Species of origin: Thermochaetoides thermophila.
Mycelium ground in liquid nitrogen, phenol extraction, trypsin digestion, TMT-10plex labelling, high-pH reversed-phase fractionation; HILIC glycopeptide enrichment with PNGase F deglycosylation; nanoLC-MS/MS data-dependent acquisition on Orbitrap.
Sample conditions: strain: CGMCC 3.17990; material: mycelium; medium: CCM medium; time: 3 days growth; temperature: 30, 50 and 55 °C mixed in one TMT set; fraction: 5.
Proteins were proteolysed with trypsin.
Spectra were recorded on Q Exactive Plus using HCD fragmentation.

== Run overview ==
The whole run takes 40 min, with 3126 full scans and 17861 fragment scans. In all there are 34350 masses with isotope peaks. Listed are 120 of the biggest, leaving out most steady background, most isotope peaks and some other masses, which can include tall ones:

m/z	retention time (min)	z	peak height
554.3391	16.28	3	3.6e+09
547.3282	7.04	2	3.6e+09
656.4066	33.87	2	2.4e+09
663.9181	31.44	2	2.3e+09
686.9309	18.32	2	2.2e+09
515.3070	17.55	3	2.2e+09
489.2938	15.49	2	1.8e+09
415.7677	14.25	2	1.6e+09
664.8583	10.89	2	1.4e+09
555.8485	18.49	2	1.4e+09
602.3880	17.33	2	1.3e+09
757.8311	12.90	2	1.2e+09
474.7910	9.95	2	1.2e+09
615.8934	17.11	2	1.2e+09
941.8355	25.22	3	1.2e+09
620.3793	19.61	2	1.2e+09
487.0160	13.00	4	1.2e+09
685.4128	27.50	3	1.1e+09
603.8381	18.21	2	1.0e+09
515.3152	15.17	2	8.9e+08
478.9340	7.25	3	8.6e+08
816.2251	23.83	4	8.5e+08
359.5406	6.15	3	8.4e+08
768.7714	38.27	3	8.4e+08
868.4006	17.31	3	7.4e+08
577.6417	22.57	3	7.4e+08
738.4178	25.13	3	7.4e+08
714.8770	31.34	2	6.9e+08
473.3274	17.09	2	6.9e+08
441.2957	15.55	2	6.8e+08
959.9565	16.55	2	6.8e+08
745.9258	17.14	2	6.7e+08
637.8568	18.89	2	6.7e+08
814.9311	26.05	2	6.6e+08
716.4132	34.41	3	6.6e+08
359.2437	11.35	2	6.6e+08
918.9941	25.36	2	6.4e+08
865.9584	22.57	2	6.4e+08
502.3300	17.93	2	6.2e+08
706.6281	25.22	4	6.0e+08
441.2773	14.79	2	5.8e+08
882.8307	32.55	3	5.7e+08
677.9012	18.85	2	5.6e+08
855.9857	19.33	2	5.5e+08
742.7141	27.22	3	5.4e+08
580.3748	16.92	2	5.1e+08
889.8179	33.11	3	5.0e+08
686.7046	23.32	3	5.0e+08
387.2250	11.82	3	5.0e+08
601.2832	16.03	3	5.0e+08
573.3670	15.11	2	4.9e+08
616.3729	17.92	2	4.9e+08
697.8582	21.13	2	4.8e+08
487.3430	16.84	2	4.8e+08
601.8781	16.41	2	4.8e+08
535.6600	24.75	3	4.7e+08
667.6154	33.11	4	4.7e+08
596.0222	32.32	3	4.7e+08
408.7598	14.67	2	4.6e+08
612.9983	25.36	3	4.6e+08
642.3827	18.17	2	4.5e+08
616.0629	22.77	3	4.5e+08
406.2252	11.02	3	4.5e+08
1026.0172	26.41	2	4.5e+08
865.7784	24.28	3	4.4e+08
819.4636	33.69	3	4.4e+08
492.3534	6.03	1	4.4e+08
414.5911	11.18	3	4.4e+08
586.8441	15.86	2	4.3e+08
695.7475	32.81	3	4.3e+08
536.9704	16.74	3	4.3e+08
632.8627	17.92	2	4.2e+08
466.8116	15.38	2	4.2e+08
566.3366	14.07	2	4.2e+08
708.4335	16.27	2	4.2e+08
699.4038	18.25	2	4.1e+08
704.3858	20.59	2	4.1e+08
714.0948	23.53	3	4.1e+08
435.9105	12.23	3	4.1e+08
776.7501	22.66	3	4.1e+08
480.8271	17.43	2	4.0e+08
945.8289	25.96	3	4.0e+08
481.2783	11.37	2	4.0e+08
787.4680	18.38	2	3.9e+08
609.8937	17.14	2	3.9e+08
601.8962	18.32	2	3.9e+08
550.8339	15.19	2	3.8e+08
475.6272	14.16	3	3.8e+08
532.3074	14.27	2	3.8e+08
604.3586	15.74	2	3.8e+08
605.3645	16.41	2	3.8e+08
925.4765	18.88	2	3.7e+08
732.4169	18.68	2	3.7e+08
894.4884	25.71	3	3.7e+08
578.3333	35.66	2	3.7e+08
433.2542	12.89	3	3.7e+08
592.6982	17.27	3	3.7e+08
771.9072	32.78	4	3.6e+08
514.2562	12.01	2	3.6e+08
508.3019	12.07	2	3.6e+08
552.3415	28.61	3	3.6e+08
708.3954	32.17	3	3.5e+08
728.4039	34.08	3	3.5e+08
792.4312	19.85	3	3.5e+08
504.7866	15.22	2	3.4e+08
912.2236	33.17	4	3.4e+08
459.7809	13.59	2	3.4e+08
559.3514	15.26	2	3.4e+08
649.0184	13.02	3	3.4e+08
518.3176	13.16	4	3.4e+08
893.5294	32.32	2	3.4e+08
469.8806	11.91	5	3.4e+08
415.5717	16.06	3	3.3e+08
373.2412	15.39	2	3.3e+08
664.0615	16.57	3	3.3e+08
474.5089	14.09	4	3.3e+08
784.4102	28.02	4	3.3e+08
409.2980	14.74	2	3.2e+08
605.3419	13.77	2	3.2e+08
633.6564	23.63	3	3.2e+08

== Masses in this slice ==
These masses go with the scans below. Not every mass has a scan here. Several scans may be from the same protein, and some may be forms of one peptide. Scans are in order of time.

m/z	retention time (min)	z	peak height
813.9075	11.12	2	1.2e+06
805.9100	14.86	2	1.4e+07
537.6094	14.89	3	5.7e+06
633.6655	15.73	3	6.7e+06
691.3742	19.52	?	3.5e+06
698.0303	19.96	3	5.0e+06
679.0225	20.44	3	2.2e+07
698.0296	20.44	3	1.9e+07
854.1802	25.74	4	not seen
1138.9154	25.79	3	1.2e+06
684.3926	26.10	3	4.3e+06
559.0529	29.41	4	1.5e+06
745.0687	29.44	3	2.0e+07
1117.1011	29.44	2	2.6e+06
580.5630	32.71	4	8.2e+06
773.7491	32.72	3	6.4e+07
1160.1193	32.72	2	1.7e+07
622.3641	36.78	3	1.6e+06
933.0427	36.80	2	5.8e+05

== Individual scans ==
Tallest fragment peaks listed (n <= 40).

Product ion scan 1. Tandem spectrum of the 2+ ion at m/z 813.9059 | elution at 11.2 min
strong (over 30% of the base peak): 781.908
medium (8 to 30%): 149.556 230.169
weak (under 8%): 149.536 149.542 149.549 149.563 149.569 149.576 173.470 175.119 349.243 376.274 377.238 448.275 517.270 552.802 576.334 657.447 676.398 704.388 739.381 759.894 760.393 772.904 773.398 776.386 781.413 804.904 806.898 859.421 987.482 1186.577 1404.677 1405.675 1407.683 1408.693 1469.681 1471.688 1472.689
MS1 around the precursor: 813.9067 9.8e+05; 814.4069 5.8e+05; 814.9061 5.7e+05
Interpreted peaks: y1 (175.119); intact tag (230.169); a1 (349.243); b1 (377.238); b2 (448.275); y5 (517.270); b3 (576.334); a4 (676.398); b4 (704.388); y8 (776.386); precursor-CH4SO^2 (781.908); precursor-H2O^2 (804.904); y9-CH4SO (859.421); y10-CH4SO (987.482); y12-CH4SO (1186.577)
Call: (tmt)-FAQQM(ox)GTTPSSAR
Confidence in the match: 90%
Runners-up: none in contention
Protein: RNA-binding protein VTS1 (CTHT_0027430, G0S749, Chaetomium thermophilum)

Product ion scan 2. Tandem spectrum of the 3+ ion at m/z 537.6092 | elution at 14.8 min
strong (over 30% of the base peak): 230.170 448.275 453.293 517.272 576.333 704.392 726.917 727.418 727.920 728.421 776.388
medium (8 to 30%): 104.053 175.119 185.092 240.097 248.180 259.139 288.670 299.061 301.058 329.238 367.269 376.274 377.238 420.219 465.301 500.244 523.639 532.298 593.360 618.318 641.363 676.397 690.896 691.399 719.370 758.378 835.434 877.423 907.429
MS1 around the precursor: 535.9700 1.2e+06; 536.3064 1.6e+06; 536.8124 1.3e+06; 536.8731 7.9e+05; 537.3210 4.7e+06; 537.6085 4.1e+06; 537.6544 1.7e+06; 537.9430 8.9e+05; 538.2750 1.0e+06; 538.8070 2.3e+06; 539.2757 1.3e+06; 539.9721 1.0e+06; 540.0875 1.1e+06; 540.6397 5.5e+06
Against scan 1, this peptide measures about 15.99 Da lighter. Recurring here: scan 1's b1, b2, b3, b4, y1, y5 and y8.
Interpreted peaks: Imm-M (104.053); y1 (175.119); int(PS) (185.092); intact tag (230.170); y5^2 (259.139); b1 (377.238); y4 (420.219); b2 (448.275); y5-NH3 (500.244); y5 (517.272); b3 (576.333); y6 (618.318); a4 (676.397); b4 (704.392); y7 (719.370); y8-H2O (758.378); y8 (776.388); b5 (835.434); y9 (907.429)
Call: (tmt)-FAQQMGTTPSSAR
Confidence in the match: 99%
Runners-up: none in contention
Protein: RNA-binding protein VTS1 (CTHT_0027430, G0S749, Chaetomium thermophilum)

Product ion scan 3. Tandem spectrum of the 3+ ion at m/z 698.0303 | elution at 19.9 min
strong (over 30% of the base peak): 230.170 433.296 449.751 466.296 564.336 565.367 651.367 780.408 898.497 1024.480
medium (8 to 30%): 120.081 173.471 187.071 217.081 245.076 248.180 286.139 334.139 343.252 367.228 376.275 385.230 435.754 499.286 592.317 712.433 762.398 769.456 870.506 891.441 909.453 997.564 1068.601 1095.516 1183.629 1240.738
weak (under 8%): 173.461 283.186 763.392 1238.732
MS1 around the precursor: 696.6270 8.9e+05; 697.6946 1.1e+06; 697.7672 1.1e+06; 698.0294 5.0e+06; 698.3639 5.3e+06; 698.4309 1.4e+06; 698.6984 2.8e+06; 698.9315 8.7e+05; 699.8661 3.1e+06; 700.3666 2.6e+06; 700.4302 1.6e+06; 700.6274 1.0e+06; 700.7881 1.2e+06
Interpreted peaks: Imm-F (120.081); int(GE) (187.071); int(ES) (217.081); intact tag (230.170); int(DE) (245.076); b3^2 (283.186); int(GEV) (286.139); int(FGE) (334.139); b1 (367.228); y1 (376.275); b5^2 (385.230); b6^2 (449.751); b2 (466.296); b7^2 (499.286); y2 (564.336); b3 (565.367); b9^2 (592.317); y3 (651.367); b4 (712.433); y4-H2O (762.398); b5 (769.456); y4 (780.408); a6 (870.506); y5-H2O (891.441); b6 (898.497); y5 (909.453); b7 (997.564); y6 (1024.480); b8 (1068.601); y7 (1095.516); b9 (1183.629)
Call: (tmt)-HVVFGEVADEESM(cam)K(tmt)
Confidence in the match: 75%
Runners-up: none in contention
Protein: Peptidyl-prolyl cis-trans isomerase (CTHT_0055370, G0SBZ8, Chaetomium thermophilum), if the peptide is right

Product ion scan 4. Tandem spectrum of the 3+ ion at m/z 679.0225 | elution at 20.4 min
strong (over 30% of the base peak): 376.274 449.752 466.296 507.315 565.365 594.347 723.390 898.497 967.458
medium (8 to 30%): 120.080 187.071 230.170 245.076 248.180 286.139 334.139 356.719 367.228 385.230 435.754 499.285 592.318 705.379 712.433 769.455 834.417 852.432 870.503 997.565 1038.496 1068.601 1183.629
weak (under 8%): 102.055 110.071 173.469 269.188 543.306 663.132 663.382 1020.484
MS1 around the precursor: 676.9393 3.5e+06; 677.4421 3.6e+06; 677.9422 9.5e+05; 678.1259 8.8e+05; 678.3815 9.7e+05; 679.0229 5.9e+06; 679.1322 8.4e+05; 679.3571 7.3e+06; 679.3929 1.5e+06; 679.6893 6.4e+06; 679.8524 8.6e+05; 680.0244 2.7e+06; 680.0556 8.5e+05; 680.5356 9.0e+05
Interpreted peaks: Imm-E (102.055); Imm-H (110.071); Imm-F (120.080); int(GE) (187.071); intact tag (230.170); int(DE) (245.076); int(GEV) (286.139); int(FGE) (334.139); b4^2 (356.719); b1 (367.228); y1 (376.274); b5^2 (385.230); b6^2 (449.752); b2 (466.296); b7^2 (499.285); y2 (507.315); b3 (565.365); b9^2 (592.318); y3 (594.347); y4-H2O (705.379); b4 (712.433); y4 (723.390); b5 (769.455); y5-H2O (834.417); y5 (852.432); a6 (870.503); b6 (898.497); y6 (967.458); b7 (997.565); y7-H2O (1020.484); y7 (1038.496); b8 (1068.601); b9 (1183.629)
Call: (tmt)-HVVFGEVADEESMK(tmt)
Confidence in the match: 99%
Runners-up: none in contention
Protein: Peptidyl-prolyl cis-trans isomerase (CTHT_0055370, G0SBZ8, Chaetomium thermophilum)

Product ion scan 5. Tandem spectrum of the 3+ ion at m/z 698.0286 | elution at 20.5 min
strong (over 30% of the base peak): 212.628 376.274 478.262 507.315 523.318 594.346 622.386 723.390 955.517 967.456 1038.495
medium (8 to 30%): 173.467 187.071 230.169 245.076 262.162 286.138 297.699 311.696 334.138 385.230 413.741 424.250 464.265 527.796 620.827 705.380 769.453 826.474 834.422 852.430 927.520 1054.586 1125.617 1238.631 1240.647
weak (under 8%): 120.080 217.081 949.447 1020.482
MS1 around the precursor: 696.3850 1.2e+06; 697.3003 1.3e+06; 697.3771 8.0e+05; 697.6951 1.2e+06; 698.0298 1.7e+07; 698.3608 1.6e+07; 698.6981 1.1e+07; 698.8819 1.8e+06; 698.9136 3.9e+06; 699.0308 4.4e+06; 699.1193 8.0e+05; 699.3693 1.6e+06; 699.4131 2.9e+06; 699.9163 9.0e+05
Against scan 4, the neutral mass is about 57.02 Da heavier. Shared peaks include scan 4's y1, y2, y3, y4, y5, y6 and y7. Shifted by that mass, divided by the ion's charge: that scan's b1 to 424.250, b2 to 523.318, b3 to 622.386, b4 to 769.453, b4^2 to 385.230.
Interpreted peaks: Imm-F (120.080); int(GE) (187.071); b1^2 (212.628); int(ES) (217.081); intact tag (230.169); int(DE) (245.076); b2^2 (262.162); int(GEV) (286.138); b3^2 (311.696); int(FGE) (334.138); y1 (376.274); b4^2 (385.230); b5^2 (413.741); b1 (424.250); b6^2 (478.262); y2 (507.315); b2 (523.318); b7^2 (527.796); y3 (594.346); b9^2 (620.827); b3 (622.386); y4-H2O (705.380); y4 (723.390); b4 (769.453); b5 (826.474); y5-H2O (834.422); y5 (852.430); a6 (927.520); y6-H2O (949.447); b6 (955.517); y6 (967.456); y7-H2O (1020.482); y7 (1038.495); b7 (1054.586); b8 (1125.617); b9 (1240.647)
Call: (tmt)-H(cam)VVFGEVADEESMK(tmt)
Confidence in the match: 90%
Runners-up: none in contention
Protein: Peptidyl-prolyl cis-trans isomerase (CTHT_0055370, G0SBZ8, Chaetomium thermophilum)

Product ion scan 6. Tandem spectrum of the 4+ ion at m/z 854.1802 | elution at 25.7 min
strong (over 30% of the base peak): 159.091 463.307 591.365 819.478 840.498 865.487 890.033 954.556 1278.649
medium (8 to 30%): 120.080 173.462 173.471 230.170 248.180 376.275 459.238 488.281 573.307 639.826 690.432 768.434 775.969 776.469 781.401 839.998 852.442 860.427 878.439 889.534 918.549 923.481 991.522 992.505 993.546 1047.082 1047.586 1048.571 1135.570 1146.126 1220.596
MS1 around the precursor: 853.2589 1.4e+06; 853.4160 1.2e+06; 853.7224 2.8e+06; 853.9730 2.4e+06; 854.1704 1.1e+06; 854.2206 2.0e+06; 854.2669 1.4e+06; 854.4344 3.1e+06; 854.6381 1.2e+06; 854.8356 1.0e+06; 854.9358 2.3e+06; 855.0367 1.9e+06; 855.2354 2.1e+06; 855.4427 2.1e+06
Interpreted peaks: Imm-F (120.080); intact tag (230.170); y8 (768.434); b7-H2O (860.427); y9 (865.487); b7 (878.439); b8 (991.522); y10 (993.546)
Call: (tmt)-SSGQTSTIGQTPMGQAPMGQFVQPPPSAGALR
Confidence in the match: 60%
Runners-up: none in contention
Protein: RNA-binding protein VTS1 (CTHT_0027430, G0S749, Chaetomium thermophilum), if the peptide is right
Likely co-fragmented peptide: (tmt)-IDDQTFGVDLEAR (2+, m/z 854.44): y4 (488.281); b3 (573.307); y10 (1135.570); b9 (1220.596)

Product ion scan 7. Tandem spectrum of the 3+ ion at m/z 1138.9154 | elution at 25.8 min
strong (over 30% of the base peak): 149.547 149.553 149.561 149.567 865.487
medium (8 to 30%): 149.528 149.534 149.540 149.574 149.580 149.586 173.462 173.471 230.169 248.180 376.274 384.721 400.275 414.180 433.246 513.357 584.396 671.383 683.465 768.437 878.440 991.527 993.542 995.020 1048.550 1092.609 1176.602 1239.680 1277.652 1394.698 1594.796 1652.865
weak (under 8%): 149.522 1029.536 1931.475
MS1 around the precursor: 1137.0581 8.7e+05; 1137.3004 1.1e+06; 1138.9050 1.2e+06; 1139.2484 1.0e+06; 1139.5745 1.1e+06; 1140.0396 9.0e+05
Interpreted peaks: intact tag (230.169); y8^2 (384.721); int(PMGQ) (414.180); y9^2 (433.246); y7 (671.383); y8 (768.437); y9 (865.487); b7 (878.440); b8 (991.527); y10 (993.542); b9 (1048.550); y11 (1092.609); b10 (1176.602); y12 (1239.680); b11 (1277.652); y16 (1652.865)
Call: (tmt)-SSGQTSTIGQTPMGQAPMGQFVQPPPSAGALR isolated at M+1
Confidence in the match: 90%
Runners-up: none in contention
Protein: RNA-binding protein VTS1 (CTHT_0027430, G0S749, Chaetomium thermophilum)

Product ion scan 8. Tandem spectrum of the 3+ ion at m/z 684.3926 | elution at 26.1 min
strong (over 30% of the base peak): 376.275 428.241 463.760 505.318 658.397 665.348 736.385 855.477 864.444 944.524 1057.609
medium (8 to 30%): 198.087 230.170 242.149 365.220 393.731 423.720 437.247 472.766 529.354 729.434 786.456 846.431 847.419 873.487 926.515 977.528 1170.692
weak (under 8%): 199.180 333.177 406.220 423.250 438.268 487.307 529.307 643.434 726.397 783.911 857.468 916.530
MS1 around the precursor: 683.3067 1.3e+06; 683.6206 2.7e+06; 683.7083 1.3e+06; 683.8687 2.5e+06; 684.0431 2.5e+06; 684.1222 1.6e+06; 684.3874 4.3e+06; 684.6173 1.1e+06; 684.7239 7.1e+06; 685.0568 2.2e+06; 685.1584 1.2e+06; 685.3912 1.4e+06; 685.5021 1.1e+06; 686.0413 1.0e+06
Interpreted peaks: none made
Call: no reliable match

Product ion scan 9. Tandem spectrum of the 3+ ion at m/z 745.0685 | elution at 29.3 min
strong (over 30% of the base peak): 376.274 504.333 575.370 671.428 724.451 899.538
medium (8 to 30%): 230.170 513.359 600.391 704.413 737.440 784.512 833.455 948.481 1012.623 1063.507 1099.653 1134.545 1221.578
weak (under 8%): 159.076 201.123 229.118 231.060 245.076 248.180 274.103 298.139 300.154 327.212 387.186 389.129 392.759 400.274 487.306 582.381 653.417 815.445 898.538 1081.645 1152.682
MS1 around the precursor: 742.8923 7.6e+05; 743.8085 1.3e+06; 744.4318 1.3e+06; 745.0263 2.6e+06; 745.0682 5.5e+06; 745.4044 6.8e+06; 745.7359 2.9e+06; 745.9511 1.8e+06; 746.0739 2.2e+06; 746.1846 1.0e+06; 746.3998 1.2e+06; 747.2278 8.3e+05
Interpreted peaks: int(SA) (159.076); int(IS) (201.123); int(LD) (229.118); intact tag (230.170); int(DD) (231.060); int(DE) (245.076); int(SAD) (274.103); int(ALD) (300.154); y1 (376.274); int(SALD) (387.186); int(SADD) (389.129); b2 (400.274); y2-NH3 (487.306); y2 (504.333); b3 (513.359); y3 (575.370); b4-H2O (582.381); b4 (600.391); b5-H2O (653.417); b5 (671.428); y4 (704.413); b6 (784.512); y5-H2O (815.445); y5 (833.455); b7 (899.538); y6 (948.481); b8 (1012.623); y7 (1063.507); b9-H2O (1081.645); b9 (1099.653); y8 (1134.545); b10-H2O (1152.682); y9 (1221.578)
Call: (tmt)-GLISALDISADDEEAQK(tmt)
Confidence in the match: 99%
Runners-up: none in contention
Protein: N-terminal acetyltransferase-like protein (CTHT_0031530, G0S4M4, Chaetomium thermophilum)

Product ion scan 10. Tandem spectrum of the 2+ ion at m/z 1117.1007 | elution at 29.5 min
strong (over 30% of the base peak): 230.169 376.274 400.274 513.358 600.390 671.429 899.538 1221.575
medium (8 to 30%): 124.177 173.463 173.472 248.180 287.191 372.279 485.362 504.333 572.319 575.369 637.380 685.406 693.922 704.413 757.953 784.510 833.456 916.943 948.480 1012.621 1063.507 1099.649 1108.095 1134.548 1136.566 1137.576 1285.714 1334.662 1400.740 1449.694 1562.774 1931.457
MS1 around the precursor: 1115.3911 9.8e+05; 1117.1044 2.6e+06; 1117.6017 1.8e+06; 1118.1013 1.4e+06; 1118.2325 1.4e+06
The same neutral mass as scan 9, at another charge and at about the same time. Shared peaks include that scan's y2, y3, y4, y5, y6, y7, y8 and y9.
Interpreted peaks: intact tag (230.169); b1 (287.191); a2 (372.279); y1 (376.274); b2 (400.274); a3 (485.362); y2 (504.333); b3 (513.358); y3 (575.369); b4 (600.390); b5 (671.429); y4 (704.413); b6 (784.510); y5 (833.456); b7 (899.538); y6 (948.480); b8 (1012.621); y7 (1063.507); b9 (1099.649); precursor-H2O^2 (1108.095); y8 (1134.548); y9 (1221.575); b11 (1285.714); y10 (1334.662); b12 (1400.740); y11 (1449.694); y12 (1562.774)
Call: (tmt)-GLISALDISADDEEAQK(tmt)
Confidence in the match: 99%
Runners-up: none in contention
Protein: N-terminal acetyltransferase-like protein (CTHT_0031530, G0S4M4, Chaetomium thermophilum)

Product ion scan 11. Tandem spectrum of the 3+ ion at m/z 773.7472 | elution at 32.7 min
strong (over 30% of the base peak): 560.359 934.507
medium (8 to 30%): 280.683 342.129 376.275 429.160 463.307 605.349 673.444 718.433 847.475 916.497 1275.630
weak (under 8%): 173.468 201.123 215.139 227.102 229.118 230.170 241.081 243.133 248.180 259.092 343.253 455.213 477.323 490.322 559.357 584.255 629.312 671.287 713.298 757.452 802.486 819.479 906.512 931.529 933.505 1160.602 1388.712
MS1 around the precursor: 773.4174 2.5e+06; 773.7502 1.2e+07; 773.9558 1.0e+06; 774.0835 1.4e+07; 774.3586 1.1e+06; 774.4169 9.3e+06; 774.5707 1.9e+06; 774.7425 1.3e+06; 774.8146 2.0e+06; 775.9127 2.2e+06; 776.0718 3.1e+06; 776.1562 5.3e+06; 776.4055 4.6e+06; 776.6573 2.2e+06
Interpreted peaks: int(DI-CO) (201.123); int(IE-CO) (215.139); int(PE) (227.102); int(DI) (229.118); intact tag (230.170); int(EE-H2O) (241.081); int(IE) (243.133); int(EE) (259.092); y3^2 (280.683); int(PED) (342.129); b1 (343.253); y1 (376.275); int(SPED) (429.160); int(PEDL) (455.213); y2 (463.307); b2 (490.322); y3 (560.359); int(PEDLE) (584.255); b3 (605.349); y4 (673.444); int(PEDLEE) (713.298); b4 (718.433); y5 (802.486); a5 (819.479); b5 (847.475); a6 (906.512); b6-H2O (916.497); y6 (931.529); b6 (934.507); b8 (1160.602); b9 (1275.630); b10 (1388.712)
Call: (tmt)-IFDIESPEDLEEIPSK(tmt)
Confidence in the match: 99%
Runners-up: none in contention
Protein: ADF-H domain-containing protein (CTHT_0039080, G0S3W1, Chaetomium thermophilum)

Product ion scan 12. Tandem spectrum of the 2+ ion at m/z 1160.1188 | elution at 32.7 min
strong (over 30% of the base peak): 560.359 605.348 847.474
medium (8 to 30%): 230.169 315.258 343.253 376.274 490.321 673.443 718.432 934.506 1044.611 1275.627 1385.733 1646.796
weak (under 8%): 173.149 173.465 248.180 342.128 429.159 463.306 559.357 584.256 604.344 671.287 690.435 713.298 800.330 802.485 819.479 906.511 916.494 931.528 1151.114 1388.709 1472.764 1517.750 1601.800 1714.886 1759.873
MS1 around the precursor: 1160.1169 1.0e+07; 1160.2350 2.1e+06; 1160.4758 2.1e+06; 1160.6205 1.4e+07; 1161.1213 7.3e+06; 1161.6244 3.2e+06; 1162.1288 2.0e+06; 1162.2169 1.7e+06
Same neutral mass as scan 11, at another charge and at about the same time. Shared peaks include that scan's b9, b10, y1, y2, y3, y4, y5 and y6.
Interpreted peaks: intact tag (230.169); a1 (315.258); int(PED) (342.128); b1 (343.253); y1 (376.274); int(SPED) (429.159); y2 (463.306); b2 (490.321); y3 (560.359); int(PEDLE) (584.256); b3 (605.348); y4 (673.443); a4 (690.435); int(PEDLEE) (713.298); b4 (718.432); y5 (802.485); a5 (819.479); b5 (847.474); a6 (906.511); b6-H2O (916.494); y6 (931.528); b6 (934.506); y7 (1044.611); precursor-H2O^2 (1151.114); b9 (1275.627); y10 (1385.733); b10 (1388.709); y11 (1472.764); b11 (1517.750); y12 (1601.800); b12 (1646.796); y13 (1714.886); b13 (1759.873)
Call: (tmt)-IFDIESPEDLEEIPSK(tmt)
Confidence in the match: 99%
Runners-up: none in contention
Protein: ADF-H domain-containing protein (CTHT_0039080, G0S3W1, Chaetomium thermophilum)

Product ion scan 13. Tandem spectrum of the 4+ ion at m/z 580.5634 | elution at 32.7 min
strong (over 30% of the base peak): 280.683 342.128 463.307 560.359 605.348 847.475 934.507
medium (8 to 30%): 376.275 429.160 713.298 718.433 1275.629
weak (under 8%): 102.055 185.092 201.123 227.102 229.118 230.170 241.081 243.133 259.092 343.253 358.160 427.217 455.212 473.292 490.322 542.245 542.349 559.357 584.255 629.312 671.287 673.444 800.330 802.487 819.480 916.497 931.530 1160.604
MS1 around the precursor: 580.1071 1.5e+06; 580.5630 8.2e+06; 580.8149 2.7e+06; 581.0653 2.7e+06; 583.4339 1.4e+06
The same neutral mass as scan 12, in a different charge state and at about the same time. The peaks in common include scan 12's b6, b9, y1, y2, y3, y4, y5 and y6.
Interpreted peaks: Imm-E (102.055); int(SP) (185.092); int(DI-CO) (201.123); int(PE) (227.102); int(DI) (229.118); intact tag (230.170); int(EE-H2O) (241.081); int(IE) (243.133); int(EE) (259.092); y3^2 (280.683); int(PED) (342.128); b1 (343.253); int(DIE) (358.160); y1 (376.275); int(IESP) (427.217); int(SPED) (429.160); int(PEDL) (455.212); y2 (463.307); b2 (490.322); y3-H2O (542.349); y3 (560.359); int(PEDLE) (584.255); b3 (605.348); y4 (673.444); int(PEDLEE) (713.298); b4 (718.433); y5 (802.487); a5 (819.480); b5 (847.475); b6-H2O (916.497); y6 (931.530); b6 (934.507); b8 (1160.604); b9 (1275.629)
Call: (tmt)-IFDIESPEDLEEIPSK(tmt)
Confidence in the match: 99%
Runners-up: none in contention
Protein: ADF-H domain-containing protein (CTHT_0039080, G0S3W1, Chaetomium thermophilum)

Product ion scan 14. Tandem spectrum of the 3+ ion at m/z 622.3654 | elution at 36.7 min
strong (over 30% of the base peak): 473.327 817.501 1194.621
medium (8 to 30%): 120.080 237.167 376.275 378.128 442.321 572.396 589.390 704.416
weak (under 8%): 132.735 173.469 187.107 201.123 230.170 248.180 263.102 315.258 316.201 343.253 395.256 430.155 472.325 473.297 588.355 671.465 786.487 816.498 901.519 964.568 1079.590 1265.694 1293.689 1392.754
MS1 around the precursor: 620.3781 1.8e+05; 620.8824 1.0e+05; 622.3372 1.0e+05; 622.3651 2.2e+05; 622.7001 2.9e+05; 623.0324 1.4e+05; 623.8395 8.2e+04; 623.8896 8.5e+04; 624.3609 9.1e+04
Interpreted peaks: Imm-F (120.080); intact tag (230.170); y2^2 (237.167); int(FN(deam)) (263.102); a1 (315.258); b1 (343.253); y1 (376.275); int(FDD) (378.128); b2 (442.321); y2 (473.327); y3 (572.396); b3 (589.390); y4 (671.465); b4 (704.416); y5 (786.487); b5 (817.501); y6 (901.519); b6 (964.568); b7 (1079.590); b8 (1194.621); a9 (1265.694); b9 (1293.689); b10 (1392.754)
Call: (tmt)-IVFN(deam)LFDDVVPK(tmt)
Confidence in the match: 99%
Runners-up: none in contention
Protein: Peptidyl-prolyl cis-trans isomerase (CTHT_0055370, G0SBZ8, Chaetomium thermophilum)

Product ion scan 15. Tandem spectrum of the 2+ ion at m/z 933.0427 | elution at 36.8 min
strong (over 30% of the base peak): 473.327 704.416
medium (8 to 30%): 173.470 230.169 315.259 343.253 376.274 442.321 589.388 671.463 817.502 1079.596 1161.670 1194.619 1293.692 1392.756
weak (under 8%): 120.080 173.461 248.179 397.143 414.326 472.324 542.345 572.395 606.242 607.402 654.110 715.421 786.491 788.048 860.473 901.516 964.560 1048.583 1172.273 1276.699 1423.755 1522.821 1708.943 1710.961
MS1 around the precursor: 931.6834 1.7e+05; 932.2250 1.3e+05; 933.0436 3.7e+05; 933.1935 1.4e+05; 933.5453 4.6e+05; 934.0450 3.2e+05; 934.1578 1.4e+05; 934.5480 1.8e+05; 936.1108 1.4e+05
Same neutral mass as scan 14, in a different charge state and at about the same time. Recurring here: scan 14's b9, b10, y1, y2, y3, y4, y5 and y6.
Interpreted peaks: Imm-F (120.080); intact tag (230.169); a1 (315.259); b1 (343.253); y1 (376.274); a2 (414.326); b2 (442.321); y2 (473.327); y3 (572.395); b3 (589.388); y4 (671.463); b4 (704.416); y5 (786.491); b5 (817.502); y6 (901.516); b6 (964.560); y7 (1048.583); b7 (1079.596); y8 (1161.670); b8 (1194.619); y9 (1276.699); b9 (1293.692); b10 (1392.756); y10 (1423.755); y11 (1522.821)
Call: (tmt)-IVFN(deam)LFDDVVPK(tmt)
Confidence in the match: 99%
Runners-up: none in contention
Protein: Peptidyl-prolyl cis-trans isomerase (CTHT_0055370, G0SBZ8, Chaetomium thermophilum)

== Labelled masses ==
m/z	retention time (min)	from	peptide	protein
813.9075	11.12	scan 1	(tmt)-FAQQM(ox)GTTPSSAR	RNA-binding protein VTS1 (G0S749)
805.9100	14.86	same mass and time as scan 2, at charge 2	(tmt)-FAQQMGTTPSSAR	RNA-binding protein VTS1 (G0S749)
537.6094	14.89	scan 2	(tmt)-FAQQMGTTPSSAR	RNA-binding protein VTS1 (G0S749)
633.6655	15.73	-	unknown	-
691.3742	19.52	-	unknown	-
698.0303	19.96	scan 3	(tmt)-HVVFGEVADEESM(cam)K(tmt) (uncertain)	Peptidyl-prolyl cis-trans isomerase (G0SBZ8), if the peptide is right
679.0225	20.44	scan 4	(tmt)-HVVFGEVADEESMK(tmt)	Peptidyl-prolyl cis-trans isomerase (G0SBZ8)
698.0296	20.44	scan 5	(tmt)-H(cam)VVFGEVADEESMK(tmt)	Peptidyl-prolyl cis-trans isomerase (G0SBZ8)
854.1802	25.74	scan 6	(tmt)-SSGQTSTIGQTPMGQAPMGQFVQPPPSAGALR (uncertain)	RNA-binding protein VTS1 (G0S749), if the peptide is right
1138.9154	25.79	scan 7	(tmt)-SSGQTSTIGQTPMGQAPMGQFVQPPPSAGALR isolated at M+1	RNA-binding protein VTS1 (G0S749)
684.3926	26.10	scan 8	unknown	-
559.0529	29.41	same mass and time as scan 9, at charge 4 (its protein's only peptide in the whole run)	(tmt)-GLISALDISADDEEAQK(tmt)	N-terminal acetyltransferase-like protein (G0S4M4) (rests on one peptide)
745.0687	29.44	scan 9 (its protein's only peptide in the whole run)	(tmt)-GLISALDISADDEEAQK(tmt)	N-terminal acetyltransferase-like protein (G0S4M4) (rests on one peptide)
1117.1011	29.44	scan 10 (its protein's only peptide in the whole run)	(tmt)-GLISALDISADDEEAQK(tmt)	N-terminal acetyltransferase-like protein (G0S4M4) (rests on one peptide)
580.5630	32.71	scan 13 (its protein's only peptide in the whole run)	(tmt)-IFDIESPEDLEEIPSK(tmt)	ADF-H domain-containing protein (G0S3W1) (rests on one peptide)
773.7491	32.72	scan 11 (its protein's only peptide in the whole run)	(tmt)-IFDIESPEDLEEIPSK(tmt)	ADF-H domain-containing protein (G0S3W1) (rests on one peptide)
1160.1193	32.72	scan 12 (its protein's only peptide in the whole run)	(tmt)-IFDIESPEDLEEIPSK(tmt)	ADF-H domain-containing protein (G0S3W1) (rests on one peptide)
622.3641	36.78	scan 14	(tmt)-IVFN(deam)LFDDVVPK(tmt)	Peptidyl-prolyl cis-trans isomerase (G0SBZ8)
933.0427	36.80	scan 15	(tmt)-IVFN(deam)LFDDVVPK(tmt)	Peptidyl-prolyl cis-trans isomerase (G0SBZ8)

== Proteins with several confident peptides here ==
- Scans 1, 2 and 7: 2 peptides of RNA-binding protein VTS1 (CTHT_0027430, G0S749, Chaetomium thermophilum). These scans cover residues 234-246 and 286-317 of its 631 residues. Scan 6 may belong here too.
- Scans 4, 5, 14 and 15: 2 peptides of Peptidyl-prolyl cis-trans isomerase (CTHT_0055370, G0SBZ8, Chaetomium thermophilum). These scans cover residues 81-92 and 187-200 of its 230 residues. Scan 3 may belong here too.